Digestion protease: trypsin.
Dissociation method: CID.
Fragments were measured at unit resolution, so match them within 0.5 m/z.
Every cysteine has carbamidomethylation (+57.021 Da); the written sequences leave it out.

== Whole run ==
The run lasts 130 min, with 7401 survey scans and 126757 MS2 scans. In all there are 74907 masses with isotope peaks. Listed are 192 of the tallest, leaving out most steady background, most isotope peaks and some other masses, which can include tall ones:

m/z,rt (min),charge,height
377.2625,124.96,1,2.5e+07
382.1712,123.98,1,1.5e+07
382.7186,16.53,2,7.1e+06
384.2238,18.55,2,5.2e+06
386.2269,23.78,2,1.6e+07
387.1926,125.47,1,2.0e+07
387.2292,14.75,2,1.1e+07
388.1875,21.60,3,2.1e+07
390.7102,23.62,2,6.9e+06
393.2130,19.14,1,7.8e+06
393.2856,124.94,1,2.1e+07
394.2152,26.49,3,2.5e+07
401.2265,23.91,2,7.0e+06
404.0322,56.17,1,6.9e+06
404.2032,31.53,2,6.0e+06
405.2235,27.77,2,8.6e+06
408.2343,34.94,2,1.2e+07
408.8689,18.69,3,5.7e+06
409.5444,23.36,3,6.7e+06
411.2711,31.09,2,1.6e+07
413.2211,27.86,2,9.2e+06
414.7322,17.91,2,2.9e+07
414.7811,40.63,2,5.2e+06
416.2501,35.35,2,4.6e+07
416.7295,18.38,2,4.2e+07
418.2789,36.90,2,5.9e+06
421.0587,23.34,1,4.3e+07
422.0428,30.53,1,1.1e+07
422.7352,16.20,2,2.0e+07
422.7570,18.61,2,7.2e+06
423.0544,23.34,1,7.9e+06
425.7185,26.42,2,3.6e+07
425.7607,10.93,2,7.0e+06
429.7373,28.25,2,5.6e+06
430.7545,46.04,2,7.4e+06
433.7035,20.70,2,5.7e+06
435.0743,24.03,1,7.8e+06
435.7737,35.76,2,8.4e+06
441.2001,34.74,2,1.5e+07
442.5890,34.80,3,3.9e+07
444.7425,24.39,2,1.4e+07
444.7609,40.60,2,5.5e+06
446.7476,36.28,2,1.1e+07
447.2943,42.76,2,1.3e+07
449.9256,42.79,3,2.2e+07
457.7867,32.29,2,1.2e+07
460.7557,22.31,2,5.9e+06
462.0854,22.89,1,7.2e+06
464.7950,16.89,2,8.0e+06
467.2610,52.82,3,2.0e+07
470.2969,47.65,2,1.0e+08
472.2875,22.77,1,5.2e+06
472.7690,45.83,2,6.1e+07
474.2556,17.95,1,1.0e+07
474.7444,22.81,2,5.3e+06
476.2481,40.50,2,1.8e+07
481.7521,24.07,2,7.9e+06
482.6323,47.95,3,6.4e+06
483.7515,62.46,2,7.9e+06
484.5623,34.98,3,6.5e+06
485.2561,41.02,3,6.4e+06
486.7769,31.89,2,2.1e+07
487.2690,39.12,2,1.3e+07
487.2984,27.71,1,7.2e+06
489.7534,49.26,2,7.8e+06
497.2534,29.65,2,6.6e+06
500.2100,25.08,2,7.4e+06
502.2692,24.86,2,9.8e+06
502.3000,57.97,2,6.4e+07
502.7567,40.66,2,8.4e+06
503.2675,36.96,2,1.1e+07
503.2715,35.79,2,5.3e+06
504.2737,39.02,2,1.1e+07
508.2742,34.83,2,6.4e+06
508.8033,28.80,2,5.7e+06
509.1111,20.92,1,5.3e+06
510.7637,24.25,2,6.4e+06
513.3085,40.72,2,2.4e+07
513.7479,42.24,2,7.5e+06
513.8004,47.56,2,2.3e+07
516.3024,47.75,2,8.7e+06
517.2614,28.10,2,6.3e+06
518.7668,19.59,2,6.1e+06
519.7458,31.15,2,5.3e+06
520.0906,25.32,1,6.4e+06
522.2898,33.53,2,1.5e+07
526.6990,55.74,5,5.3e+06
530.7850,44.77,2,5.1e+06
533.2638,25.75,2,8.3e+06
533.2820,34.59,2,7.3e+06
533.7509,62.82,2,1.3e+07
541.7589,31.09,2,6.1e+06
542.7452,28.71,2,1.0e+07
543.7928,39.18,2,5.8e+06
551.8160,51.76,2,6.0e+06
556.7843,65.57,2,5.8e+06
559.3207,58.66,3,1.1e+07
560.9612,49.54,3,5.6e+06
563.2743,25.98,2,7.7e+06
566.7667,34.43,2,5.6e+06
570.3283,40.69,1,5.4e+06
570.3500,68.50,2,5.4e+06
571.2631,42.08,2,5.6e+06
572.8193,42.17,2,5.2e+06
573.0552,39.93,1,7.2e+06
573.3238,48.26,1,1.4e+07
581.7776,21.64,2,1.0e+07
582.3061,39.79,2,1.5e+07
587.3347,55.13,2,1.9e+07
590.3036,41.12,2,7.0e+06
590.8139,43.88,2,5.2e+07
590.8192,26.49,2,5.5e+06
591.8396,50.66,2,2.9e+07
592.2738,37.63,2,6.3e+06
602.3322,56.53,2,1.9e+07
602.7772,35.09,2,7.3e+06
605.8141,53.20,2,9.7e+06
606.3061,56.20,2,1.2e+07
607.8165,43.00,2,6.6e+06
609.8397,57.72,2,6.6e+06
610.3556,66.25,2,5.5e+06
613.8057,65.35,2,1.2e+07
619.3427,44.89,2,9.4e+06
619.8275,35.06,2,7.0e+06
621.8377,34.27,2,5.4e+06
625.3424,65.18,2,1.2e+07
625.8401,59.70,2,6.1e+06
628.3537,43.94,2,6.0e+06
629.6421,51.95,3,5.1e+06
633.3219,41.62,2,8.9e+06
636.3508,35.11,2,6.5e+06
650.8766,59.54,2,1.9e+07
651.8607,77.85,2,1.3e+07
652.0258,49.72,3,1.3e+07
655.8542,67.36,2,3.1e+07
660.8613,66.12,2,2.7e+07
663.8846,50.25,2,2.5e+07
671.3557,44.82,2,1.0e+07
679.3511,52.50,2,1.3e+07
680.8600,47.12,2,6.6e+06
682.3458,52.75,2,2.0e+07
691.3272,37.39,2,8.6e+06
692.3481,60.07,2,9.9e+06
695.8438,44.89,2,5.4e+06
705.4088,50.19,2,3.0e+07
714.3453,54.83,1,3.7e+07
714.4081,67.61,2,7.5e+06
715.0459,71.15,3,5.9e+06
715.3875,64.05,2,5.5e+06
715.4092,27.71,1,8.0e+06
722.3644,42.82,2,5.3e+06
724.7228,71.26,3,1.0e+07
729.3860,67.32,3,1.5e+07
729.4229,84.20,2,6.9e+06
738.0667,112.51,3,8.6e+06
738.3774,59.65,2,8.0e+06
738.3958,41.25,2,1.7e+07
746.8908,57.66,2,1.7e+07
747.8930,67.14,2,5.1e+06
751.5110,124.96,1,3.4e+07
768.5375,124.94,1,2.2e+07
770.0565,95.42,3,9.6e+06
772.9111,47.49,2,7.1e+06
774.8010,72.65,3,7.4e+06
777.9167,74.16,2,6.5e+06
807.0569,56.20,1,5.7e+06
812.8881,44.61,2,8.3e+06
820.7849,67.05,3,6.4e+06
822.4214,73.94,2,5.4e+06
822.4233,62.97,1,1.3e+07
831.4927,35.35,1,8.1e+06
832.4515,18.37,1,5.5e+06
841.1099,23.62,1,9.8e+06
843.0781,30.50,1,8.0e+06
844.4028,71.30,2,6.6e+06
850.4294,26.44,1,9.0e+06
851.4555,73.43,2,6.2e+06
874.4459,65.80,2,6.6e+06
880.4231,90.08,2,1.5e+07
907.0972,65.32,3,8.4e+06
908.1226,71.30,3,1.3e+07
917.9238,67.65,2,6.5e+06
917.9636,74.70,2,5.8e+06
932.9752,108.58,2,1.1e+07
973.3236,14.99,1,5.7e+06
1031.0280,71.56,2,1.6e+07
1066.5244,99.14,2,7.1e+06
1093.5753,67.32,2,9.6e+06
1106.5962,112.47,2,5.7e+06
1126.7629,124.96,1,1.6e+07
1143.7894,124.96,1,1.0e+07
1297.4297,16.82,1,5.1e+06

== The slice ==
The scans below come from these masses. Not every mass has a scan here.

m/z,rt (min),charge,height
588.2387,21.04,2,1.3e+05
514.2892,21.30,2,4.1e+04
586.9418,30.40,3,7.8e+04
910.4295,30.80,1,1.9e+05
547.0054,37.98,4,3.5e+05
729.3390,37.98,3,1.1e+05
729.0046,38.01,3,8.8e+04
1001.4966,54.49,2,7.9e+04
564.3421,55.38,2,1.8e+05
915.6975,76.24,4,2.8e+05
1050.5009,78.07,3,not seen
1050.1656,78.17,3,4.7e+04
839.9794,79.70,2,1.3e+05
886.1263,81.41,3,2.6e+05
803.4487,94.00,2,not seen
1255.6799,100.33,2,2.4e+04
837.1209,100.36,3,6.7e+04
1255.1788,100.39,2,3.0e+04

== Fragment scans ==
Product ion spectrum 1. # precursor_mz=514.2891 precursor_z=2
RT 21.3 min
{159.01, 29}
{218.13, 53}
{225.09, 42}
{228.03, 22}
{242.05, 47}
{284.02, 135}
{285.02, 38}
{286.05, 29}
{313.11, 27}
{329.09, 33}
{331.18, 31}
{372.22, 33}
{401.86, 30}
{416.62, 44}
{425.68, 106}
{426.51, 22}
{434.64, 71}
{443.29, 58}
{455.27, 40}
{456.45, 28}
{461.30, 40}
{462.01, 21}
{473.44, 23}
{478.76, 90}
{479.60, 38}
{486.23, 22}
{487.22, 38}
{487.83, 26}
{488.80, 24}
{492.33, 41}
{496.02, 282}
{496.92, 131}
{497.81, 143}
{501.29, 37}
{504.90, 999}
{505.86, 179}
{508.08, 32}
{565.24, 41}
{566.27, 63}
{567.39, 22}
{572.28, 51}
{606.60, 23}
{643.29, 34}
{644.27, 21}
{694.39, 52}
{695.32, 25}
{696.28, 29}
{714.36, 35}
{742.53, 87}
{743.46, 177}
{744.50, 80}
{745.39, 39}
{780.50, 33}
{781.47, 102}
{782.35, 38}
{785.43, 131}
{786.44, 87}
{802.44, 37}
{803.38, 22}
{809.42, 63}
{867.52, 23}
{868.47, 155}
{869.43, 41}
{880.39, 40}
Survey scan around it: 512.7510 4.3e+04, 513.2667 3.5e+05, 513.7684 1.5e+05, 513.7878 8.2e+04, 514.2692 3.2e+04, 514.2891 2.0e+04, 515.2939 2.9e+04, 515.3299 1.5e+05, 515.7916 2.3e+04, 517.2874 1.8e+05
Suggested sequence: LQAAAAATGPR with an M+1 precursor
Confidence: 0.80
Labelled peaks:
{159.01, 29} <?>
{218.13, 53} <?>
{225.09, 42} <b2-NH3>
{228.03, 22} <?>
{242.05, 47} <b2>
{284.02, 135} <?>
{285.02, 38} <?>
{286.05, 29} <?>
{313.11, 27} <b3>
{329.09, 33} <y3>
{331.18, 31} <?>
{372.22, 33} <?>
{401.86, 30} <?>
{416.62, 44} <?>
{425.68, 106} <?>
{426.51, 22} <?>
{434.64, 71} <?>
{443.29, 58} <?>
{455.27, 40} <b5>
{456.45, 28} <?>
{461.30, 40} <?>
{462.01, 21} <?>
{473.44, 23} <?>
{478.76, 90} <?>
{479.60, 38} <?>
{486.23, 22} <?>
{487.22, 38} <?>
{487.83, 26} <?>
{488.80, 24} <?>
{492.33, 41} <?>
{496.02, 282} <?>
{496.92, 131} <?>
{497.81, 143} <?>
{501.29, 37} <y5>
{504.90, 999} <p-H2O++>
{505.86, 179} <?>
{508.08, 32} <?>
{565.24, 41} <?>
{566.27, 63} <?>
{567.39, 22} <?>
{572.28, 51} <y6>
{606.60, 23} <?>
{643.29, 34} <y7>
{644.27, 21} <?>
{694.39, 52} <?>
{695.32, 25} <?>
{696.28, 29} <y8-H2O>
{714.36, 35} <y8>
{742.53, 87} <?>
{743.46, 177} <?>
{744.50, 80} <?>
{745.39, 39} <?>
{780.50, 33} <?>
{781.47, 102} <?>
{782.35, 38} <?>
{785.43, 131} <y9>
{786.44, 87} <?>
{802.44, 37} <?>
{803.38, 22} <?>
{809.42, 63} <?>
{867.52, 23} <?>
{868.47, 155} <?>
{869.43, 41} <?>
{880.39, 40} <?>

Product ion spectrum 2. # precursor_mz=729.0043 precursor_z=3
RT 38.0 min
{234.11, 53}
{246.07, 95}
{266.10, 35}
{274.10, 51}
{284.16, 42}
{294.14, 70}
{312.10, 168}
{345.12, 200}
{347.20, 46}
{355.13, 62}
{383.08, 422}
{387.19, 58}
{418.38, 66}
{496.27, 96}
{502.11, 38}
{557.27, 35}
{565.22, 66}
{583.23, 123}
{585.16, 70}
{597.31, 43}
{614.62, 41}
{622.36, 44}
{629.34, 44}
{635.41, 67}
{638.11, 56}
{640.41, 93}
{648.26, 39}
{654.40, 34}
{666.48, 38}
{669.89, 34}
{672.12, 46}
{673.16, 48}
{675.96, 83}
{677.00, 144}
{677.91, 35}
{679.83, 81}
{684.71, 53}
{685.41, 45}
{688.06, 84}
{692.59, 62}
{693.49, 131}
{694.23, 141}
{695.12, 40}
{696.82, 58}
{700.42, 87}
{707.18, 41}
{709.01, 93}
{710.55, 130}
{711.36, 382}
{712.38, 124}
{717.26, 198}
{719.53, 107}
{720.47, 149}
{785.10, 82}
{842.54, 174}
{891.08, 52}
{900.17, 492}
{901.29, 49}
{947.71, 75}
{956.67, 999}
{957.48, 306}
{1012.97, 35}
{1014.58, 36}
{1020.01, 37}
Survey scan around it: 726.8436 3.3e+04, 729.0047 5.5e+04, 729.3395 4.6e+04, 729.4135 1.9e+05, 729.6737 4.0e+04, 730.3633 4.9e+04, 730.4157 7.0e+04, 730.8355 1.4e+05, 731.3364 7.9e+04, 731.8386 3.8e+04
Suggested sequence: CLLDDEAVTVGGTCHTHATK
Confidence: 0.99
Labelled peaks:
{234.11, 53} <?>
{246.07, 95} <a2>
{266.10, 35} <?>
{274.10, 51} <b2>
{284.16, 42} <?>
{294.14, 70} <?>
{312.10, 168} <?>
{345.12, 200} <?>
{347.20, 46} <?>
{355.13, 62} <?>
{383.08, 422} <?>
{387.19, 58} <b3>
{418.38, 66} <?>
{496.27, 96} <?>
{502.11, 38} <b4>
{557.27, 35} <y5>
{565.22, 66} <?>
{583.23, 123} <?>
{585.16, 70} <?>
{597.31, 43} <?>
{614.62, 41} <?>
{622.36, 44} <?>
{629.34, 44} <?>
{635.41, 67} <y12++>
{638.11, 56} <?>
{640.41, 93} <?>
{648.26, 39} <?>
{654.40, 34} <?>
{666.48, 38} <b13++>
{669.89, 34} <?>
{672.12, 46} <?>
{673.16, 48} <?>
{675.96, 83} <y19+++ or y13-H2O++>
{677.00, 144} <?>
{677.91, 35} <?>
{679.83, 81} <?>
{684.71, 53} <?>
{685.41, 45} <?>
{688.06, 84} <?>
{692.59, 62} <?>
{693.49, 131} <?>
{694.23, 141} <y6>
{695.12, 40} <y6 isotope>
{696.82, 58} <?>
{700.42, 87} <?>
{707.18, 41} <?>
{709.01, 93} <?>
{710.55, 130} <?>
{711.36, 382} <y14-H2O++>
{712.38, 124} <?>
{717.26, 198} <?>
{719.53, 107} <?>
{720.47, 149} <y14++>
{785.10, 82} <y15++>
{842.54, 174} <y16++>
{891.08, 52} <?>
{900.17, 492} <y17++>
{901.29, 49} <?>
{947.71, 75} <?>
{956.67, 999} <y18++>
{957.48, 306} <?>
{1012.97, 35} <y19++>
{1014.58, 36} <?>
{1020.01, 37} <b19++>

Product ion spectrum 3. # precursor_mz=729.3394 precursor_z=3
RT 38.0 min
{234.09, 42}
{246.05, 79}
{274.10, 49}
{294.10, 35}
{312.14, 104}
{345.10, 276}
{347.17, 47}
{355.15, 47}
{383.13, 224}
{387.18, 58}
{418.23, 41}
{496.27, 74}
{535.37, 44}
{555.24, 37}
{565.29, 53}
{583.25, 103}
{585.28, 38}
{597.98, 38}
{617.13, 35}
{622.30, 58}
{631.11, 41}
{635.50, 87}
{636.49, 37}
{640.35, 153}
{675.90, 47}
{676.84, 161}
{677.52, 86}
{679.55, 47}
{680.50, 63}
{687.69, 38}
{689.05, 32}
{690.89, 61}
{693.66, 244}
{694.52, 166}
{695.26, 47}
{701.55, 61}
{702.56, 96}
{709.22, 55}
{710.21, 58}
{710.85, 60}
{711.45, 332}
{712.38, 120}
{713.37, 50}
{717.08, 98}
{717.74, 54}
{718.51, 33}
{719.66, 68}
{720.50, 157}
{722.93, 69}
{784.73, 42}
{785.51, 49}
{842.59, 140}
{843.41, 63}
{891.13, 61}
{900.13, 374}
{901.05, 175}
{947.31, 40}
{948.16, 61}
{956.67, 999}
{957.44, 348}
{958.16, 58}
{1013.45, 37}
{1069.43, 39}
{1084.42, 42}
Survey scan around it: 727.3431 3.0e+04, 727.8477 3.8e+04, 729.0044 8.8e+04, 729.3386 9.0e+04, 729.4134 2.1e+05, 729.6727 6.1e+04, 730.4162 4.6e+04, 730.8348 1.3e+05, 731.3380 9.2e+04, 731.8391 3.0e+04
Suggested sequence: CLLDDEAVTVGGTCHTHATK with an M+1 precursor
Confidence: 0.90
Labelled peaks:
{234.09, 42} <?>
{246.05, 79} <a2>
{274.10, 49} <b2>
{294.10, 35} <?>
{312.14, 104} <?>
{345.10, 276} <?>
{347.17, 47} <?>
{355.15, 47} <?>
{383.13, 224} <?>
{387.18, 58} <b3>
{418.23, 41} <?>
{496.27, 74} <?>
{535.37, 44} <y10++>
{555.24, 37} <?>
{565.29, 53} <?>
{583.25, 103} <?>
{585.28, 38} <?>
{597.98, 38} <?>
{617.13, 35} <?>
{622.30, 58} <?>
{631.11, 41} <?>
{635.50, 87} <y12++>
{636.49, 37} <?>
{640.35, 153} <?>
{675.90, 47} <?>
{676.84, 161} <?>
{677.52, 86} <?>
{679.55, 47} <?>
{680.50, 63} <?>
{687.69, 38} <?>
{689.05, 32} <?>
{690.89, 61} <?>
{693.66, 244} <?>
{694.52, 166} <?>
{695.26, 47} <?>
{701.55, 61} <?>
{702.56, 96} <?>
{709.22, 55} <?>
{710.21, 58} <?>
{710.85, 60} <?>
{711.45, 332} <y14-H2O++>
{712.38, 120} <?>
{713.37, 50} <?>
{717.08, 98} <?>
{717.74, 54} <?>
{718.51, 33} <?>
{719.66, 68} <?>
{720.50, 157} <y14++>
{722.93, 69} <?>
{784.73, 42} <?>
{785.51, 49} <?>
{842.59, 140} <y16++>
{843.41, 63} <?>
{891.13, 61} <?>
{900.13, 374} <y17++>
{901.05, 175} <?>
{947.31, 40} <?>
{948.16, 61} <?>
{956.67, 999} <y18++>
{957.44, 348} <?>
{958.16, 58} <?>
{1013.45, 37} <?>
{1069.43, 39} <y10>
{1084.42, 42} <?>

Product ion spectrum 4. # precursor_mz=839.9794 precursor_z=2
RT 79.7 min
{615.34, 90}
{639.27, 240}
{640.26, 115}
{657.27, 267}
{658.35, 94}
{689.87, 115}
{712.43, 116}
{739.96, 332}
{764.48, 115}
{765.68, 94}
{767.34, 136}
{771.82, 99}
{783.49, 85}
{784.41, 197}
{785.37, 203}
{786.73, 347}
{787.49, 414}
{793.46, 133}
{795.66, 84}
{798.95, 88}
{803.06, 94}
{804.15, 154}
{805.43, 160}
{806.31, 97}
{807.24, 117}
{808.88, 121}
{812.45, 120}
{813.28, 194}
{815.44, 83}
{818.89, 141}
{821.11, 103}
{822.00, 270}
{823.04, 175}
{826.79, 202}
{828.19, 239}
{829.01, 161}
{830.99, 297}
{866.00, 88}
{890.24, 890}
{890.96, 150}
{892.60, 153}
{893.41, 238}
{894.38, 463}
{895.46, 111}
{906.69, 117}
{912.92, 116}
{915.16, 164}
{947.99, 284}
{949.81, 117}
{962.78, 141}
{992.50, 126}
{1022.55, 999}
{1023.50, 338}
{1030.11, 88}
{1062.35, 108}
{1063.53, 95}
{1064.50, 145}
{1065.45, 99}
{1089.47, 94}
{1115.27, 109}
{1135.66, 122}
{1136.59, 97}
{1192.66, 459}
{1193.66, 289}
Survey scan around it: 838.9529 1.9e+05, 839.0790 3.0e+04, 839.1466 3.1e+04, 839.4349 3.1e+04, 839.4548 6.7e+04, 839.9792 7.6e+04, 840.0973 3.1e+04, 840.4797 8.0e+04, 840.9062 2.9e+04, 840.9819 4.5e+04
Suggested sequence: SLQSAGLPVYVYLLR
Confidence: 0.90
Labelled peaks:
{615.34, 90} <?>
{639.27, 240} <b7-H2O>
{640.26, 115} <?>
{657.27, 267} <b7>
{658.35, 94} <b7 isotope>
{689.87, 115} <?>
{712.43, 116} <?>
{739.96, 332} <y13++>
{764.48, 115} <?>
{765.68, 94} <?>
{767.34, 136} <?>
{771.82, 99} <?>
{783.49, 85} <?>
{784.41, 197} <?>
{785.37, 203} <?>
{786.73, 347} <?>
{787.49, 414} <?>
{793.46, 133} <?>
{795.66, 84} <?>
{798.95, 88} <?>
{803.06, 94} <?>
{804.15, 154} <?>
{805.43, 160} <?>
{806.31, 97} <?>
{807.24, 117} <?>
{808.88, 121} <?>
{812.45, 120} <?>
{813.28, 194} <?>
{815.44, 83} <?>
{818.89, 141} <?>
{821.11, 103} <?>
{822.00, 270} <?>
{823.04, 175} <?>
{826.79, 202} <?>
{828.19, 239} <?>
{829.01, 161} <?>
{830.99, 297} <p-H2O++>
{866.00, 88} <?>
{890.24, 890} <?>
{890.96, 150} <?>
{892.60, 153} <?>
{893.41, 238} <?>
{894.38, 463} <?>
{895.46, 111} <?>
{906.69, 117} <?>
{912.92, 116} <?>
{915.16, 164} <?>
{947.99, 284} <?>
{949.81, 117} <?>
{962.78, 141} <?>
{992.50, 126} <?>
{1022.55, 999} <y8>
{1023.50, 338} <y8 isotope>
{1030.11, 88} <?>
{1062.35, 108} <?>
{1063.53, 95} <?>
{1064.50, 145} <?>
{1065.45, 99} <?>
{1089.47, 94} <?>
{1115.27, 109} <?>
{1135.66, 122} <y9>
{1136.59, 97} <y9 isotope>
{1192.66, 459} <y10>
{1193.66, 289} <y10 isotope>

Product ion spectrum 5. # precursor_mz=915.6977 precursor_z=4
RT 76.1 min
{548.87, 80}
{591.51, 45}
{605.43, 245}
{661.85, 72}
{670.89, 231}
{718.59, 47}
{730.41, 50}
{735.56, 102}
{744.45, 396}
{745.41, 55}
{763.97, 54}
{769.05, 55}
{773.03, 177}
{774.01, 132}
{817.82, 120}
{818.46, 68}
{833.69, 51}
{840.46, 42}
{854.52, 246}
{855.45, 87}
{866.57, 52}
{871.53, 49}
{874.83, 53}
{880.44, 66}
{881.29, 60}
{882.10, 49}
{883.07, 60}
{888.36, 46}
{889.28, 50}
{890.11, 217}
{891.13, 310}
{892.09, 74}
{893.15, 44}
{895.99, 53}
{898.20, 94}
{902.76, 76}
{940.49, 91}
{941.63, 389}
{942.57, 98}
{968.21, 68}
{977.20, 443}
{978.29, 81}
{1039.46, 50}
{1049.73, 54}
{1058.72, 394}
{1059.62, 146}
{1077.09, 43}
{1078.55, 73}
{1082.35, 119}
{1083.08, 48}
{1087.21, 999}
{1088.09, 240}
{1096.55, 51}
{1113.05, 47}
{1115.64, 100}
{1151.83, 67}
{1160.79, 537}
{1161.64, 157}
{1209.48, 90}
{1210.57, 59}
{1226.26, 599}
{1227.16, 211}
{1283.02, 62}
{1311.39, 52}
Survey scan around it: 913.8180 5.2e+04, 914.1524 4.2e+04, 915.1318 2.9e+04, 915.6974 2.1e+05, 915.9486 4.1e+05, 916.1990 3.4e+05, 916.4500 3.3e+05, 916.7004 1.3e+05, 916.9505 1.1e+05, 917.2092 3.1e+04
Suggested sequence: RPEEVGAGDQGIMFGYATDETPELMPLSHVLATK
Confidence: 0.99
Labelled peaks:
{548.87, 80} <b11++ or y10++>
{591.51, 45} <?>
{605.43, 245} <b12++ or y11++>
{661.85, 72} <?>
{670.89, 231} <b13++>
{718.59, 47} <?>
{730.41, 50} <?>
{735.56, 102} <?>
{744.45, 396} <b14++>
{745.41, 55} <?>
{763.97, 54} <?>
{769.05, 55} <?>
{773.03, 177} <b15++>
{774.01, 132} <?>
{817.82, 120} <y22+++>
{818.46, 68} <?>
{833.69, 51} <?>
{840.46, 42} <?>
{854.52, 246} <b16++>
{855.45, 87} <?>
{866.57, 52} <?>
{871.53, 49} <?>
{874.83, 53} <?>
{880.44, 66} <?>
{881.29, 60} <?>
{882.10, 49} <?>
{883.07, 60} <?>
{888.36, 46} <?>
{889.28, 50} <?>
{890.11, 217} <b17++>
{891.13, 310} <y16++>
{892.09, 74} <?>
{893.15, 44} <?>
{895.99, 53} <?>
{898.20, 94} <?>
{902.76, 76} <?>
{940.49, 91} <b18++>
{941.63, 389} <y17++>
{942.57, 98} <?>
{968.21, 68} <?>
{977.20, 443} <y18++>
{978.29, 81} <?>
{1039.46, 50} <b10>
{1049.73, 54} <?>
{1058.72, 394} <y19++>
{1059.62, 146} <?>
{1077.09, 43} <?>
{1078.55, 73} <?>
{1082.35, 119} <?>
{1083.08, 48} <?>
{1087.21, 999} <y20++>
{1088.09, 240} <?>
{1096.55, 51} <?>
{1113.05, 47} <b21++>
{1115.64, 100} <?>
{1151.83, 67} <?>
{1160.79, 537} <y21++>
{1161.64, 157} <?>
{1209.48, 90} <b12 or y11>
{1210.57, 59} <?>
{1226.26, 599} <y22++ or b23++>
{1227.16, 211} <?>
{1283.02, 62} <?>
{1311.39, 52} <y24++>

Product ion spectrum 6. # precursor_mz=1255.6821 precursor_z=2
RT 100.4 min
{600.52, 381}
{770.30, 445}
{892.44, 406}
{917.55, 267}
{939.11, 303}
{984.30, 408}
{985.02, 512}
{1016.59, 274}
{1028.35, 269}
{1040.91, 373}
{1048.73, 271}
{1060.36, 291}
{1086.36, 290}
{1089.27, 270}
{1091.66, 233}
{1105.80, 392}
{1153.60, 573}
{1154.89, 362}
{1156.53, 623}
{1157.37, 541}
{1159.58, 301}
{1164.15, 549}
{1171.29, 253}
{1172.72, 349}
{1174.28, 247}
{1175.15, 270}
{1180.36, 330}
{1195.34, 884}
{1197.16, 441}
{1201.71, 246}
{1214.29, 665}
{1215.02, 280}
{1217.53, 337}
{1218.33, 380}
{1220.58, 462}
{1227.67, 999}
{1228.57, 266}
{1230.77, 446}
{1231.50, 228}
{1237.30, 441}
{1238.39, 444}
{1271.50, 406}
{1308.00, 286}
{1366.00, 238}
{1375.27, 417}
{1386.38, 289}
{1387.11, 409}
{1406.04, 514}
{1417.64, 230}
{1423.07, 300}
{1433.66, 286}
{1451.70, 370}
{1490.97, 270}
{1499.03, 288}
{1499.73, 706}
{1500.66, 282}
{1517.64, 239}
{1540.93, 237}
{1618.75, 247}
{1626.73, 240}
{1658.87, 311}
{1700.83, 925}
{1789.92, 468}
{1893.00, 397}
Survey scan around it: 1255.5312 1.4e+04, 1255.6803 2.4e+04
Suggested sequence: VADLAQVISLDLDEEQGILGAAIR with an M+1 precursor
Confidence: 0.60
Labelled peaks:
{600.52, 381} <?>
{770.30, 445} <y8>
{892.44, 406} <?>
{917.55, 267} <?>
{939.11, 303} <?>
{984.30, 408} <?>
{985.02, 512} <?>
{1016.59, 274} <?>
{1028.35, 269} <?>
{1040.91, 373} <?>
{1048.73, 271} <?>
{1060.36, 291} <?>
{1086.36, 290} <?>
{1089.27, 270} <?>
{1091.66, 233} <?>
{1105.80, 392} <?>
{1153.60, 573} <?>
{1154.89, 362} <?>
{1156.53, 623} <y11>
{1157.37, 541} <y11 isotope>
{1159.58, 301} <?>
{1164.15, 549} <?>
{1171.29, 253} <?>
{1172.72, 349} <?>
{1174.28, 247} <?>
{1175.15, 270} <?>
{1180.36, 330} <?>
{1195.34, 884} <?>
{1197.16, 441} <?>
{1201.71, 246} <?>
{1214.29, 665} <?>
{1215.02, 280} <?>
{1217.53, 337} <?>
{1218.33, 380} <?>
{1220.58, 462} <b12-H2O>
{1227.67, 999} <?>
{1228.57, 266} <?>
{1230.77, 446} <?>
{1231.50, 228} <?>
{1237.30, 441} <?>
{1238.39, 444} <b12>
{1271.50, 406} <y12>
{1308.00, 286} <?>
{1366.00, 238} <?>
{1375.27, 417} <?>
{1386.38, 289} <?>
{1387.11, 409} <?>
{1406.04, 514} <?>
{1417.64, 230} <?>
{1423.07, 300} <?>
{1433.66, 286} <?>
{1451.70, 370} <?>
{1490.97, 270} <?>
{1499.03, 288} <?>
{1499.73, 706} <y14>
{1500.66, 282} <y14 isotope>
{1517.64, 239} <?>
{1540.93, 237} <?>
{1618.75, 247} <?>
{1626.73, 240} <?>
{1658.87, 311} <?>
{1700.83, 925} <?>
{1789.92, 468} <?>
{1893.00, 397} <?>

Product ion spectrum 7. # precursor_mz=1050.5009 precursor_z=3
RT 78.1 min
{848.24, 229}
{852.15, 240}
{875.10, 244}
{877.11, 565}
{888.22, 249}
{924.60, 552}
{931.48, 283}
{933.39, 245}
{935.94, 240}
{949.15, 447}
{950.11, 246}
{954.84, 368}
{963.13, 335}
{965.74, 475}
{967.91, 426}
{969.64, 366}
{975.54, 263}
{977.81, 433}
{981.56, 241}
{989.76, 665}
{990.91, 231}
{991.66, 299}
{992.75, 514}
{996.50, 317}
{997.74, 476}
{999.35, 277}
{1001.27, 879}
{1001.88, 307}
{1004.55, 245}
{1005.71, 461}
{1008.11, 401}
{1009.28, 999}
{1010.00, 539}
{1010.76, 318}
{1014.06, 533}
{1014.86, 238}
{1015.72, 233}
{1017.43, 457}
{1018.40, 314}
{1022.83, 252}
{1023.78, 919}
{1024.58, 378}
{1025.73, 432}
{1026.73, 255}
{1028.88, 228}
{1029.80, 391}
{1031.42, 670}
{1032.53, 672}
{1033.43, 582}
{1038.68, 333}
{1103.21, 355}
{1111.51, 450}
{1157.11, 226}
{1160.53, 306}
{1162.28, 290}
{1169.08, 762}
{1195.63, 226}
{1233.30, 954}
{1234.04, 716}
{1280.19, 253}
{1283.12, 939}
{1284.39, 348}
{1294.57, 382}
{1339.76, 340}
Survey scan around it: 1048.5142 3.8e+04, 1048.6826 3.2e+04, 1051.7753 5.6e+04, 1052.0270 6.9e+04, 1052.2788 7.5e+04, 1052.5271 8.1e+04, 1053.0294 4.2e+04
Suggested sequence: LDELLVEDDGAASYDFAFVDADKPN[Deamidated]YVR with an M+1 precursor
Confidence: 0.45
Labelled peaks:
{848.24, 229} <?>
{852.15, 240} <?>
{875.10, 244} <?>
{877.11, 565} <?>
{888.22, 249} <?>
{924.60, 552} <?>
{931.48, 283} <?>
{933.39, 245} <?>
{935.94, 240} <?>
{949.15, 447} <?>
{950.11, 246} <?>
{954.84, 368} <y16++>
{963.13, 335} <?>
{965.74, 475} <?>
{967.91, 426} <?>
{969.64, 366} <?>
{975.54, 263} <?>
{977.81, 433} <?>
{981.56, 241} <?>
{989.76, 665} <?>
{990.91, 231} <?>
{991.66, 299} <?>
{992.75, 514} <?>
{996.50, 317} <?>
{997.74, 476} <?>
{999.35, 277} <?>
{1001.27, 879} <?>
{1001.88, 307} <?>
{1004.55, 245} <?>
{1005.71, 461} <?>
{1008.11, 401} <?>
{1009.28, 999} <?>
{1010.00, 539} <?>
{1010.76, 318} <?>
{1014.06, 533} <?>
{1014.86, 238} <?>
{1015.72, 233} <?>
{1017.43, 457} <?>
{1018.40, 314} <?>
{1022.83, 252} <?>
{1023.78, 919} <?>
{1024.58, 378} <?>
{1025.73, 432} <y18++>
{1026.73, 255} <?>
{1028.88, 228} <?>
{1029.80, 391} <?>
{1031.42, 670} <?>
{1032.53, 672} <?>
{1033.43, 582} <?>
{1038.68, 333} <?>
{1103.21, 355} <?>
{1111.51, 450} <y20++>
{1157.11, 226} <?>
{1160.53, 306} <?>
{1162.28, 290} <?>
{1169.08, 762} <y21++>
{1195.63, 226} <?>
{1233.30, 954} <?>
{1234.04, 716} <?>
{1280.19, 253} <?>
{1283.12, 939} <y23++>
{1284.39, 348} <?>
{1294.57, 382} <?>
{1339.76, 340} <y24++>

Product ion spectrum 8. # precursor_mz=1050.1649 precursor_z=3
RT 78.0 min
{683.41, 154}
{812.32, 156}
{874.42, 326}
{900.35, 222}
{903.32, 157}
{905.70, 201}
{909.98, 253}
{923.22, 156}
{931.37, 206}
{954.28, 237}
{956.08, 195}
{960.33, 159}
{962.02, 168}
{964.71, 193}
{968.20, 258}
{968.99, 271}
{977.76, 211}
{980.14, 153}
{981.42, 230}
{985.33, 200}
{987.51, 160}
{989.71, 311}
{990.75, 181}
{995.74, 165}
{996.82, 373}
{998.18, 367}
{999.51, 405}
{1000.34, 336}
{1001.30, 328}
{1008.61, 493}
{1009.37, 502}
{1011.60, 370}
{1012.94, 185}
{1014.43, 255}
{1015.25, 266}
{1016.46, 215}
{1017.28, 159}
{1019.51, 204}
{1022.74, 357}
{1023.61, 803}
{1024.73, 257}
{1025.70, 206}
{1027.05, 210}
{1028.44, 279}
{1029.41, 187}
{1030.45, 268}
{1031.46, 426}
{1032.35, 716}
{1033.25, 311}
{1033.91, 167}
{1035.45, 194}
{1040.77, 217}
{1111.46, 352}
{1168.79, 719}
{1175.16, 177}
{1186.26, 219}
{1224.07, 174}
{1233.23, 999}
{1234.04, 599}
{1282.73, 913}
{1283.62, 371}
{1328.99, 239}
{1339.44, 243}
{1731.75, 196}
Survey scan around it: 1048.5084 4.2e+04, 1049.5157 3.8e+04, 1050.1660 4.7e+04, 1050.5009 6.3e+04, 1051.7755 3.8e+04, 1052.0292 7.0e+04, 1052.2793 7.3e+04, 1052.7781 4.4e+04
Suggested sequence: LDELLVEDDGAASYDFAFVDADKPNYVR with an M+1 precursor
Confidence: 0.90
Labelled peaks:
{683.41, 154} <b6>
{812.32, 156} <b7>
{874.42, 326} <?>
{900.35, 222} <?>
{903.32, 157} <?>
{905.70, 201} <?>
{909.98, 253} <?>
{923.22, 156} <?>
{931.37, 206} <?>
{954.28, 237} <y16++>
{956.08, 195} <?>
{960.33, 159} <?>
{962.02, 168} <?>
{964.71, 193} <?>
{968.20, 258} <?>
{968.99, 271} <?>
{977.76, 211} <?>
{980.14, 153} <?>
{981.42, 230} <?>
{985.33, 200} <?>
{987.51, 160} <?>
{989.71, 311} <y17++>
{990.75, 181} <?>
{995.74, 165} <?>
{996.82, 373} <?>
{998.18, 367} <?>
{999.51, 405} <?>
{1000.34, 336} <?>
{1001.30, 328} <?>
{1008.61, 493} <?>
{1009.37, 502} <?>
{1011.60, 370} <?>
{1012.94, 185} <?>
{1014.43, 255} <?>
{1015.25, 266} <?>
{1016.46, 215} <?>
{1017.28, 159} <?>
{1019.51, 204} <?>
{1022.74, 357} <?>
{1023.61, 803} <?>
{1024.73, 257} <?>
{1025.70, 206} <?>
{1027.05, 210} <b19-H2O++>
{1028.44, 279} <?>
{1029.41, 187} <?>
{1030.45, 268} <?>
{1031.46, 426} <?>
{1032.35, 716} <?>
{1033.25, 311} <?>
{1033.91, 167} <?>
{1035.45, 194} <?>
{1040.77, 217} <?>
{1111.46, 352} <y20++>
{1168.79, 719} <y21++>
{1175.16, 177} <?>
{1186.26, 219} <?>
{1224.07, 174} <?>
{1233.23, 999} <y22++>
{1234.04, 599} <?>
{1282.73, 913} <y23++>
{1283.62, 371} <?>
{1328.99, 239} <?>
{1339.44, 243} <y24++>
{1731.75, 196} <?>

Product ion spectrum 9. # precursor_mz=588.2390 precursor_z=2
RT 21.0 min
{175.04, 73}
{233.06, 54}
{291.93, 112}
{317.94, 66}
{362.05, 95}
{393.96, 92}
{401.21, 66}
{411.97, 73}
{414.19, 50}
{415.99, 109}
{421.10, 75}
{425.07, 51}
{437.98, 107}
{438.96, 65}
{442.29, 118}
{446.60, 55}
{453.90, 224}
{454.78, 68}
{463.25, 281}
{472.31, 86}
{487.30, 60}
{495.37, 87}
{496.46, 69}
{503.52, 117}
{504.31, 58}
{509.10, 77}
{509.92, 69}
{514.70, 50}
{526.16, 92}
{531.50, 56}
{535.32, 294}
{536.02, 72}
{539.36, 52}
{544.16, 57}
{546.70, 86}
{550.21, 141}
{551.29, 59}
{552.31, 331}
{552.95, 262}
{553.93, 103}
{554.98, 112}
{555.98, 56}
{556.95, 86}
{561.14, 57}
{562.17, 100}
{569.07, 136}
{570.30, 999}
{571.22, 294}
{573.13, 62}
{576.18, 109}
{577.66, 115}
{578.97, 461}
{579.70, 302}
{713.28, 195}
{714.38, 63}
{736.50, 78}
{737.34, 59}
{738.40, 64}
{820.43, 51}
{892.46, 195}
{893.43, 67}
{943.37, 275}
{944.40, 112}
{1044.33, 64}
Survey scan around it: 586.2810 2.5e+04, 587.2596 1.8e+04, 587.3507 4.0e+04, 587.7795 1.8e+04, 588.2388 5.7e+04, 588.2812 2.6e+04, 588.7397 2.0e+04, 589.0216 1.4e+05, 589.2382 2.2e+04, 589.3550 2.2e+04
Suggested sequence: MTTEYENCK
Confidence: 0.99
Labelled peaks:
{175.04, 73} <?>
{233.06, 54} <b2>
{291.93, 112} <?>
{317.94, 66} <?>
{362.05, 95} <?>
{393.96, 92} <?>
{401.21, 66} <?>
{411.97, 73} <?>
{414.19, 50} <?>
{415.99, 109} <?>
{421.10, 75} <y3>
{425.07, 51} <?>
{437.98, 107} <?>
{438.96, 65} <?>
{442.29, 118} <?>
{446.60, 55} <?>
{453.90, 224} <?>
{454.78, 68} <?>
{463.25, 281} <b4>
{472.31, 86} <y7++>
{487.30, 60} <?>
{495.37, 87} <?>
{496.46, 69} <?>
{503.52, 117} <?>
{504.31, 58} <?>
{509.10, 77} <?>
{509.92, 69} <?>
{514.70, 50} <?>
{526.16, 92} <?>
{531.50, 56} <?>
{535.32, 294} <?>
{536.02, 72} <?>
{539.36, 52} <?>
{544.16, 57} <?>
{546.70, 86} <?>
{550.21, 141} <y4>
{551.29, 59} <y4 isotope>
{552.31, 331} <?>
{552.95, 262} <?>
{553.93, 103} <?>
{554.98, 112} <?>
{555.98, 56} <?>
{556.95, 86} <?>
{561.14, 57} <?>
{562.17, 100} <?>
{569.07, 136} <?>
{570.30, 999} <?>
{571.22, 294} <?>
{573.13, 62} <?>
{576.18, 109} <?>
{577.66, 115} <?>
{578.97, 461} <p-H2O++>
{579.70, 302} <?>
{713.28, 195} <y5>
{714.38, 63} <y5 isotope>
{736.50, 78} <?>
{737.34, 59} <?>
{738.40, 64} <?>
{820.43, 51} <?>
{892.46, 195} <?>
{893.43, 67} <?>
{943.37, 275} <y7>
{944.40, 112} <y7 isotope>
{1044.33, 64} <y8>

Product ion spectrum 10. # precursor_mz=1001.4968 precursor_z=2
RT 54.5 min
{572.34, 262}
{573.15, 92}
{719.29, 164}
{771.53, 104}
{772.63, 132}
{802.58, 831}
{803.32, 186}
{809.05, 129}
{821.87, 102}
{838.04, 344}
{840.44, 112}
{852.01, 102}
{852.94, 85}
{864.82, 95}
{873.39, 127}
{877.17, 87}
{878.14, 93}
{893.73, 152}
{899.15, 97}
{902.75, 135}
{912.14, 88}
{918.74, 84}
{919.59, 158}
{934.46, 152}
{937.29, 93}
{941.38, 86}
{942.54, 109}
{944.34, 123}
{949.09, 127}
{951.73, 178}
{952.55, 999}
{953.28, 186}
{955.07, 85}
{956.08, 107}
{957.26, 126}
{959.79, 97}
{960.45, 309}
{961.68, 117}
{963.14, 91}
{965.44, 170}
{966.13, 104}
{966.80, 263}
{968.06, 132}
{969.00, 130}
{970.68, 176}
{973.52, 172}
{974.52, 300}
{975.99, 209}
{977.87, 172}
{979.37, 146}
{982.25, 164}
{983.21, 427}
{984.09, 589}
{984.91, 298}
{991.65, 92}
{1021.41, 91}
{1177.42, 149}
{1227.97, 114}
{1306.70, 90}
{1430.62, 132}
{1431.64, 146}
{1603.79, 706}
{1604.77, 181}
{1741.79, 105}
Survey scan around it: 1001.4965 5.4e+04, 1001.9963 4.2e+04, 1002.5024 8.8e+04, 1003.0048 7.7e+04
Suggested sequence: GQAAAPSIEDQSQFPTLGGK
Confidence: 0.90
Labelled peaks:
{572.34, 262} <y6>
{573.15, 92} <y6 isotope>
{719.29, 164} <y7>
{771.53, 104} <?>
{772.63, 132} <?>
{802.58, 831} <y15++>
{803.32, 186} <?>
{809.05, 129} <?>
{821.87, 102} <?>
{838.04, 344} <y16++>
{840.44, 112} <?>
{852.01, 102} <?>
{852.94, 85} <?>
{864.82, 95} <?>
{873.39, 127} <y17++>
{877.17, 87} <?>
{878.14, 93} <?>
{893.73, 152} <?>
{899.15, 97} <?>
{902.75, 135} <?>
{912.14, 88} <?>
{918.74, 84} <?>
{919.59, 158} <?>
{934.46, 152} <y9>
{937.29, 93} <?>
{941.38, 86} <?>
{942.54, 109} <?>
{944.34, 123} <?>
{949.09, 127} <?>
{951.73, 178} <?>
{952.55, 999} <?>
{953.28, 186} <?>
{955.07, 85} <?>
{956.08, 107} <?>
{957.26, 126} <?>
{959.79, 97} <?>
{960.45, 309} <?>
{961.68, 117} <?>
{963.14, 91} <?>
{965.44, 170} <?>
{966.13, 104} <?>
{966.80, 263} <?>
{968.06, 132} <?>
{969.00, 130} <?>
{970.68, 176} <?>
{973.52, 172} <?>
{974.52, 300} <?>
{975.99, 209} <?>
{977.87, 172} <?>
{979.37, 146} <?>
{982.25, 164} <?>
{983.21, 427} <?>
{984.09, 589} <?>
{984.91, 298} <?>
{991.65, 92} <?>
{1021.41, 91} <?>
{1177.42, 149} <y11>
{1227.97, 114} <?>
{1306.70, 90} <y12>
{1430.62, 132} <b14>
{1431.64, 146} <b14 isotope>
{1603.79, 706} <y15>
{1604.77, 181} <y15 isotope>
{1741.79, 105} <b17>

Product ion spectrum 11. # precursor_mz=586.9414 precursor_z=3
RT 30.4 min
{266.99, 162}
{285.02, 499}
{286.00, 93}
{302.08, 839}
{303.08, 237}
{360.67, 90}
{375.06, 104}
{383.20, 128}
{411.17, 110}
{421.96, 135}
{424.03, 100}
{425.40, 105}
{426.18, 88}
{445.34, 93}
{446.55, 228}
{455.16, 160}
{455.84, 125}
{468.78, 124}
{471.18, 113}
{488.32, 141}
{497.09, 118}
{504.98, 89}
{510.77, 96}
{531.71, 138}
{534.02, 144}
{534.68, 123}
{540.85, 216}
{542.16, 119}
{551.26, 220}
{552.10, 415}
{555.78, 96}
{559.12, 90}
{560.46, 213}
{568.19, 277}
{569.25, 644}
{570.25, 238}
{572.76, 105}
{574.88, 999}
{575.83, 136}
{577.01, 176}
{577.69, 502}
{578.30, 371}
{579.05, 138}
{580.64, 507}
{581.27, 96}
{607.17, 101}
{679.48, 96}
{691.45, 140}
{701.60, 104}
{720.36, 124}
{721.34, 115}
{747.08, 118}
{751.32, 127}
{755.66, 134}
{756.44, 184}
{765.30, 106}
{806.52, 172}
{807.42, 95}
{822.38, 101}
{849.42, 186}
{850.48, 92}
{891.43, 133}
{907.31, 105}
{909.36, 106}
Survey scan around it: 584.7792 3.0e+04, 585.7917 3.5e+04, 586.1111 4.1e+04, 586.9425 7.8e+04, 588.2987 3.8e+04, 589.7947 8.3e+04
Suggested sequence: KYAEDIESGSSDVETK with an M+1 precursor
Confidence: 0.99
Labelled peaks:
{266.99, 162} <?>
{285.02, 499} <?>
{286.00, 93} <?>
{302.08, 839} <?>
{303.08, 237} <?>
{360.67, 90} <?>
{375.06, 104} <?>
{383.20, 128} <?>
{411.17, 110} <?>
{421.96, 135} <?>
{424.03, 100} <?>
{425.40, 105} <b7++>
{426.18, 88} <?>
{445.34, 93} <?>
{446.55, 228} <?>
{455.16, 160} <y9++>
{455.84, 125} <?>
{468.78, 124} <b8++>
{471.18, 113} <?>
{488.32, 141} <?>
{497.09, 118} <?>
{504.98, 89} <?>
{510.77, 96} <?>
{531.71, 138} <?>
{534.02, 144} <?>
{534.68, 123} <?>
{540.85, 216} <b10++>
{542.16, 119} <?>
{551.26, 220} <?>
{552.10, 415} <?>
{555.78, 96} <?>
{559.12, 90} <?>
{560.46, 213} <?>
{568.19, 277} <?>
{569.25, 644} <?>
{570.25, 238} <?>
{572.76, 105} <?>
{574.88, 999} <?>
{575.83, 136} <?>
{577.01, 176} <?>
{577.69, 502} <?>
{578.30, 371} <?>
{579.05, 138} <?>
{580.64, 507} <p-H2O+++>
{581.27, 96} <?>
{607.17, 101} <b5>
{679.48, 96} <?>
{691.45, 140} <b13++>
{701.60, 104} <?>
{720.36, 124} <b6>
{721.34, 115} <?>
{747.08, 118} <?>
{751.32, 127} <?>
{755.66, 134} <?>
{756.44, 184} <?>
{765.30, 106} <y7>
{806.52, 172} <b15++ or y15-H2O++>
{807.42, 95} <?>
{822.38, 101} <y8>
{849.42, 186} <b7>
{850.48, 92} <b7 isotope>
{891.43, 133} <?>
{907.31, 105} <?>
{909.36, 106} <y9>

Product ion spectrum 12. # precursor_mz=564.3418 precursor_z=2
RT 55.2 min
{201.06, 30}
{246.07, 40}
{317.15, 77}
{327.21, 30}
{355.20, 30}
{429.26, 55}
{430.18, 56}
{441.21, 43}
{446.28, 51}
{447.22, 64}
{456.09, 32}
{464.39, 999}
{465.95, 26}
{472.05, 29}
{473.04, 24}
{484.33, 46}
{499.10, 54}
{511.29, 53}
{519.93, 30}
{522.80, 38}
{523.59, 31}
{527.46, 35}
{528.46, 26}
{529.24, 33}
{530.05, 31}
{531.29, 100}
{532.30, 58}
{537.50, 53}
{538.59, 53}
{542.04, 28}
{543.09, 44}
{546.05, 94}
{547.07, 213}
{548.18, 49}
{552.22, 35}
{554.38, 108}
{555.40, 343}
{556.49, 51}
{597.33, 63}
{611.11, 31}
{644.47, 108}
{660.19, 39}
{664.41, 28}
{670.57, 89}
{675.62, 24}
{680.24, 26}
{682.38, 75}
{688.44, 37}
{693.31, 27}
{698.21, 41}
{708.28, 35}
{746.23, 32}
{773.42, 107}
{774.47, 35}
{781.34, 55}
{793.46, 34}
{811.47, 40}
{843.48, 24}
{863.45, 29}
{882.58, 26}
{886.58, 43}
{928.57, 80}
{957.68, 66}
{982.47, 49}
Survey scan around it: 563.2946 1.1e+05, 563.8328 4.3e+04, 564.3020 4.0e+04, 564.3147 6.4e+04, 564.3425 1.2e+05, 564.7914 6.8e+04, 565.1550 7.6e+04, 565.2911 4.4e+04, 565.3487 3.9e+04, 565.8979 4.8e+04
Suggested sequence: VAALELTLAAR
Confidence: 0.99
Labelled peaks:
{201.06, 30} <?>
{246.07, 40} <y2>
{317.15, 77} <y3>
{327.21, 30} <a4>
{355.20, 30} <b4>
{429.26, 55} <?>
{430.18, 56} <y4>
{441.21, 43} <?>
{446.28, 51} <?>
{447.22, 64} <?>
{456.09, 32} <?>
{464.39, 999} <?>
{465.95, 26} <?>
{472.05, 29} <?>
{473.04, 24} <?>
{484.33, 46} <b5>
{499.10, 54} <?>
{511.29, 53} <?>
{519.93, 30} <?>
{522.80, 38} <?>
{523.59, 31} <?>
{527.46, 35} <?>
{528.46, 26} <?>
{529.24, 33} <?>
{530.05, 31} <?>
{531.29, 100} <y5>
{532.30, 58} <?>
{537.50, 53} <?>
{538.59, 53} <?>
{542.04, 28} <?>
{543.09, 44} <?>
{546.05, 94} <?>
{547.07, 213} <?>
{548.18, 49} <?>
{552.22, 35} <?>
{554.38, 108} <?>
{555.40, 343} <p-H2O++>
{556.49, 51} <?>
{597.33, 63} <b6>
{611.11, 31} <?>
{644.47, 108} <y6>
{660.19, 39} <?>
{664.41, 28} <?>
{670.57, 89} <?>
{675.62, 24} <?>
{680.24, 26} <?>
{682.38, 75} <?>
{688.44, 37} <?>
{693.31, 27} <?>
{698.21, 41} <?>
{708.28, 35} <?>
{746.23, 32} <?>
{773.42, 107} <y7>
{774.47, 35} <y7 isotope>
{781.34, 55} <?>
{793.46, 34} <b8-H2O>
{811.47, 40} <b8>
{843.48, 24} <?>
{863.45, 29} <?>
{882.58, 26} <b9>
{886.58, 43} <y8>
{928.57, 80} <?>
{957.68, 66} <?>
{982.47, 49} <?>

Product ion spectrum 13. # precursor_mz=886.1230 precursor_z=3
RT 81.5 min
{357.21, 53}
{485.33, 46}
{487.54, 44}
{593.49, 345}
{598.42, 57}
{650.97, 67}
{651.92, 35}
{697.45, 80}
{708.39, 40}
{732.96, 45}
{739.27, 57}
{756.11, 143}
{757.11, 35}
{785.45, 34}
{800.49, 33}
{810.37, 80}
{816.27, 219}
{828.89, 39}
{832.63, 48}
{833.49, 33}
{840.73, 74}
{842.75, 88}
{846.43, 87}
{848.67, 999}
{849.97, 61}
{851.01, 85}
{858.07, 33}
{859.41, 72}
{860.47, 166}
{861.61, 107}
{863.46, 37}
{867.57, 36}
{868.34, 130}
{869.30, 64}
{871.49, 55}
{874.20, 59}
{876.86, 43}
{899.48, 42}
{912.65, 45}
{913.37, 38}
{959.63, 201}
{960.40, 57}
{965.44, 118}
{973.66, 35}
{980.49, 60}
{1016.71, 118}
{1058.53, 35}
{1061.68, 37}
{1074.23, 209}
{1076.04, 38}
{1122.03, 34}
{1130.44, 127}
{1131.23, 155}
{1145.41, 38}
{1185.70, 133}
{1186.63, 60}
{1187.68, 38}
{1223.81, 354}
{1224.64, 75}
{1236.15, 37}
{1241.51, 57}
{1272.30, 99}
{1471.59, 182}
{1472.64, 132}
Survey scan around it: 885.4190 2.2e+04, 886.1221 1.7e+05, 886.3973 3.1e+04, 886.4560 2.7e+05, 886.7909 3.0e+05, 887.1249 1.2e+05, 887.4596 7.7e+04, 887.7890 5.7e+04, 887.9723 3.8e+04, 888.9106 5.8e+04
Suggested sequence: IPWIDNPEFEDDPDLYVLKPLK
Confidence: 0.99
Labelled peaks:
{357.21, 53} <y3>
{485.33, 46} <y4>
{487.54, 44} <?>
{593.49, 345} <y10++>
{598.42, 57} <y5>
{650.97, 67} <y11++>
{651.92, 35} <?>
{697.45, 80} <y6>
{708.39, 40} <y12++>
{732.96, 45} <?>
{739.27, 57} <b6>
{756.11, 143} <?>
{757.11, 35} <?>
{785.45, 34} <?>
{800.49, 33} <?>
{810.37, 80} <y20-H2O+++ or y20-NH3+++>
{816.27, 219} <y20+++>
{828.89, 39} <?>
{832.63, 48} <?>
{833.49, 33} <?>
{840.73, 74} <?>
{842.75, 88} <?>
{846.43, 87} <y14++>
{848.67, 999} <y21+++>
{849.97, 61} <?>
{851.01, 85} <?>
{858.07, 33} <?>
{859.41, 72} <?>
{860.47, 166} <y7>
{861.61, 107} <y7 isotope>
{863.46, 37} <?>
{867.57, 36} <?>
{868.34, 130} <?>
{869.30, 64} <?>
{871.49, 55} <?>
{874.20, 59} <?>
{876.86, 43} <?>
{899.48, 42} <?>
{912.65, 45} <?>
{913.37, 38} <?>
{959.63, 201} <y16++>
{960.40, 57} <?>
{965.44, 118} <b8>
{973.66, 35} <y8>
{980.49, 60} <b16++>
{1016.71, 118} <y17++>
{1058.53, 35} <?>
{1061.68, 37} <?>
{1074.23, 209} <y18++>
{1076.04, 38} <?>
{1122.03, 34} <?>
{1130.44, 127} <y19++>
{1131.23, 155} <?>
{1145.41, 38} <?>
{1185.70, 133} <y10>
{1186.63, 60} <y10 isotope>
{1187.68, 38} <?>
{1223.81, 354} <y20++>
{1224.64, 75} <?>
{1236.15, 37} <?>
{1241.51, 57} <b10>
{1272.30, 99} <y21++>
{1471.59, 182} <b12>
{1472.64, 132} <b12 isotope>

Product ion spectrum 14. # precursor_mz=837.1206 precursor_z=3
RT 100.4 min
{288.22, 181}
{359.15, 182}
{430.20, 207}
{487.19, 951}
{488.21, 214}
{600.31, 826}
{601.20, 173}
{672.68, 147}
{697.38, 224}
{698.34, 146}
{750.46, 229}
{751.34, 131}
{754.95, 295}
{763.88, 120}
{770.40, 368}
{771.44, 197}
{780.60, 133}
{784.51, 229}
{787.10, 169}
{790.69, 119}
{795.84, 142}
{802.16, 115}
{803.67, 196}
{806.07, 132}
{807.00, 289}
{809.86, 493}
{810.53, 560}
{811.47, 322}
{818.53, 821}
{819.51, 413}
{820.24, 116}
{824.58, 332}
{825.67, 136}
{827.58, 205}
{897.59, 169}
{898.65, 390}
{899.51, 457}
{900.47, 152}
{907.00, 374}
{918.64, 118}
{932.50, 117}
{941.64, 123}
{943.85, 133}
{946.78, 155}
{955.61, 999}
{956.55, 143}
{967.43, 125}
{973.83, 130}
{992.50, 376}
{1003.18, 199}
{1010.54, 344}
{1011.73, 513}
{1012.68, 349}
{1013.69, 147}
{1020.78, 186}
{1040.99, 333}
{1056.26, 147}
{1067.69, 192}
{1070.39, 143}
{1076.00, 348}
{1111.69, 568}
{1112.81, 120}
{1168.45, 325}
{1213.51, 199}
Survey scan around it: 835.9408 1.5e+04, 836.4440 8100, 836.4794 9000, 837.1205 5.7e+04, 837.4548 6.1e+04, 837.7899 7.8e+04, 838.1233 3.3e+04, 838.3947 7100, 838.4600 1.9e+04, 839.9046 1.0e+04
Suggested sequence: VADLAQVISLDLDEEQGILGAAIR
Confidence: 0.99
Labelled peaks:
{288.22, 181} <y2>
{359.15, 182} <y3>
{430.20, 207} <y4>
{487.19, 951} <y5>
{488.21, 214} <y5 isotope>
{600.31, 826} <y6>
{601.20, 173} <y6 isotope>
{672.68, 147} <?>
{697.38, 224} <b7>
{698.34, 146} <?>
{750.46, 229} <y14++>
{751.34, 131} <?>
{754.95, 295} <?>
{763.88, 120} <?>
{770.40, 368} <y8>
{771.44, 197} <y8 isotope>
{780.60, 133} <?>
{784.51, 229} <?>
{787.10, 169} <?>
{790.69, 119} <?>
{795.84, 142} <?>
{802.16, 115} <?>
{803.67, 196} <?>
{806.07, 132} <?>
{807.00, 289} <y15++>
{809.86, 493} <?>
{810.53, 560} <b8>
{811.47, 322} <b8 isotope>
{818.53, 821} <?>
{819.51, 413} <?>
{820.24, 116} <?>
{824.58, 332} <?>
{825.67, 136} <?>
{827.58, 205} <?>
{897.59, 169} <b9>
{898.65, 390} <?>
{899.51, 457} <?>
{900.47, 152} <?>
{907.00, 374} <y17++>
{918.64, 118} <?>
{932.50, 117} <?>
{941.64, 123} <?>
{943.85, 133} <?>
{946.78, 155} <?>
{955.61, 999} <b18++>
{956.55, 143} <?>
{967.43, 125} <?>
{973.83, 130} <?>
{992.50, 376} <b10-H2O>
{1003.18, 199} <b19-H2O++>
{1010.54, 344} <b10>
{1011.73, 513} <b19++ or y19-H2O++>
{1012.68, 349} <?>
{1013.69, 147} <?>
{1020.78, 186} <y19++>
{1040.99, 333} <b20++>
{1056.26, 147} <y20++>
{1067.69, 192} <?>
{1070.39, 143} <?>
{1076.00, 348} <b21++>
{1111.69, 568} <b22++>
{1112.81, 120} <?>
{1168.45, 325} <b23++>
{1213.51, 199} <?>

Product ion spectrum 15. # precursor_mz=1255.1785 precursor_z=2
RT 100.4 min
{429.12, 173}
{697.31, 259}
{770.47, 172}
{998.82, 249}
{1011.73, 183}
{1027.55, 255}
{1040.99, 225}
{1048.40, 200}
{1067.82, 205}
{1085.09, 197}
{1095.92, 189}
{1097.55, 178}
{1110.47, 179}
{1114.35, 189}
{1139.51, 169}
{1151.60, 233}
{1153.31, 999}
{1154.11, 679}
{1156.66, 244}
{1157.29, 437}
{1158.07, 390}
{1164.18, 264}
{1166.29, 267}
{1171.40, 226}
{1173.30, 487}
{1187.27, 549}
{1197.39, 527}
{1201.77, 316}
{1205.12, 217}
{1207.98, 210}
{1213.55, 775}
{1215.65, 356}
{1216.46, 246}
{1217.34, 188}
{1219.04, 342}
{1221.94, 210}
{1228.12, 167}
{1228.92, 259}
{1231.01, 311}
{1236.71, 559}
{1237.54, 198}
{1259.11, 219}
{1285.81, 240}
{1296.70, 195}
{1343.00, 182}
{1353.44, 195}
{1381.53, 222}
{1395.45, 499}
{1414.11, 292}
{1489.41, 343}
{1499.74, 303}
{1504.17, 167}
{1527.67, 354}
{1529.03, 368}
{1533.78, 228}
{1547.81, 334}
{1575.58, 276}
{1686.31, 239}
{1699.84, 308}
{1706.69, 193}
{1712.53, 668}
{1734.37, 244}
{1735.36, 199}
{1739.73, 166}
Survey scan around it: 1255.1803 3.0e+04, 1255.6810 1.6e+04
Suggested sequence: VADLAQVISLDLDEEQGILGAAIR
Confidence: 0.90
Labelled peaks:
{429.12, 173} <?>
{697.31, 259} <b7>
{770.47, 172} <y8>
{998.82, 249} <?>
{1011.73, 183} <y19-H2O++>
{1027.55, 255} <y10>
{1040.99, 225} <?>
{1048.40, 200} <?>
{1067.82, 205} <?>
{1085.09, 197} <?>
{1095.92, 189} <?>
{1097.55, 178} <a11>
{1110.47, 179} <?>
{1114.35, 189} <?>
{1139.51, 169} <y11-NH3>
{1151.60, 233} <?>
{1153.31, 999} <?>
{1154.11, 679} <?>
{1156.66, 244} <y11>
{1157.29, 437} <?>
{1158.07, 390} <?>
{1164.18, 264} <?>
{1166.29, 267} <?>
{1171.40, 226} <?>
{1173.30, 487} <?>
{1187.27, 549} <?>
{1197.39, 527} <?>
{1201.77, 316} <?>
{1205.12, 217} <?>
{1207.98, 210} <?>
{1213.55, 775} <?>
{1215.65, 356} <?>
{1216.46, 246} <?>
{1217.34, 188} <?>
{1219.04, 342} <?>
{1221.94, 210} <?>
{1228.12, 167} <?>
{1228.92, 259} <?>
{1231.01, 311} <?>
{1236.71, 559} <?>
{1237.54, 198} <?>
{1259.11, 219} <?>
{1285.81, 240} <?>
{1296.70, 195} <?>
{1343.00, 182} <?>
{1353.44, 195} <?>
{1381.53, 222} <?>
{1395.45, 499} <?>
{1414.11, 292} <?>
{1489.41, 343} <?>
{1499.74, 303} <y14>
{1504.17, 167} <?>
{1527.67, 354} <?>
{1529.03, 368} <?>
{1533.78, 228} <?>
{1547.81, 334} <?>
{1575.58, 276} <?>
{1686.31, 239} <?>
{1699.84, 308} <y16>
{1706.69, 193} <?>
{1712.53, 668} <?>
{1734.37, 244} <?>
{1735.36, 199} <?>
{1739.73, 166} <b16>

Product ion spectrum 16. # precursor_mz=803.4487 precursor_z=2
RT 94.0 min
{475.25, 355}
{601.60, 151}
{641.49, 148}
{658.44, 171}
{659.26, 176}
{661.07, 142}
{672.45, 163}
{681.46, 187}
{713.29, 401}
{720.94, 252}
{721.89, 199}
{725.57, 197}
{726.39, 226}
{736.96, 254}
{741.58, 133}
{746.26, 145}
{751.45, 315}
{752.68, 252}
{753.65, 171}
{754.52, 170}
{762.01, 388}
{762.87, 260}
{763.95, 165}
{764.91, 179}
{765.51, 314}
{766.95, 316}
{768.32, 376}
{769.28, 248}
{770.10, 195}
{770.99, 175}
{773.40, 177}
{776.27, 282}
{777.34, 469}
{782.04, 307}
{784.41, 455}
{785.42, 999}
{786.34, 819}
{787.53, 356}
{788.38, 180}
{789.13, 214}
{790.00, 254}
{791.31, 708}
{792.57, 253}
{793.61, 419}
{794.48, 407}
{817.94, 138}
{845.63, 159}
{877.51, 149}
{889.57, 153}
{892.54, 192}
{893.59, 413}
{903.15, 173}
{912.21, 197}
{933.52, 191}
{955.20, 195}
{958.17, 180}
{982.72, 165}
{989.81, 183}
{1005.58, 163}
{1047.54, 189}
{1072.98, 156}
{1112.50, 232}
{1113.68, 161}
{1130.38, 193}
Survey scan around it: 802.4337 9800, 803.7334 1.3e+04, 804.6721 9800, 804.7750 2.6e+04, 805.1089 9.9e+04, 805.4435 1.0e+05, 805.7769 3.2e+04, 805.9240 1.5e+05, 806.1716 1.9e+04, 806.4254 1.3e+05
Suggested sequence: unassigned

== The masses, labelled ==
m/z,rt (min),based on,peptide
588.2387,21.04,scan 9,MTTEYENCK
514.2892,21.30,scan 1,LQAAAAATGPR with an M+1 precursor (uncertain)
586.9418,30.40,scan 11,KYAEDIESGSSDVETK with an M+1 precursor
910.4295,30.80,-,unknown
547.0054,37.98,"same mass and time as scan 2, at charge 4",CLLDDEAVTVGGTCHTHATK
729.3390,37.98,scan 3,CLLDDEAVTVGGTCHTHATK with an M+1 precursor
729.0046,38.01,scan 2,CLLDDEAVTVGGTCHTHATK
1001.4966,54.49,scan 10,GQAAAPSIEDQSQFPTLGGK
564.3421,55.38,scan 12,VAALELTLAAR
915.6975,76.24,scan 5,RPEEVGAGDQGIMFGYATDETPELMPLSHVLATK
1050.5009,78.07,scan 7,LDELLVEDDGAASYDFAFVDADKPN[Deamidated]YVR with an M+1 precursor (only a guess)
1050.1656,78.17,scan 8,LDELLVEDDGAASYDFAFVDADKPNYVR with an M+1 precursor
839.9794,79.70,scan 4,SLQSAGLPVYVYLLR
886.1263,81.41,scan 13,IPWIDNPEFEDDPDLYVLKPLK
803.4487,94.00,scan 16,unknown
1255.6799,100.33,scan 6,VADLAQVISLDLDEEQGILGAAIR with an M+1 precursor (uncertain)
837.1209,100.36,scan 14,VADLAQVISLDLDEEQGILGAAIR
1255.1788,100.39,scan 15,VADLAQVISLDLDEEQGILGAAIR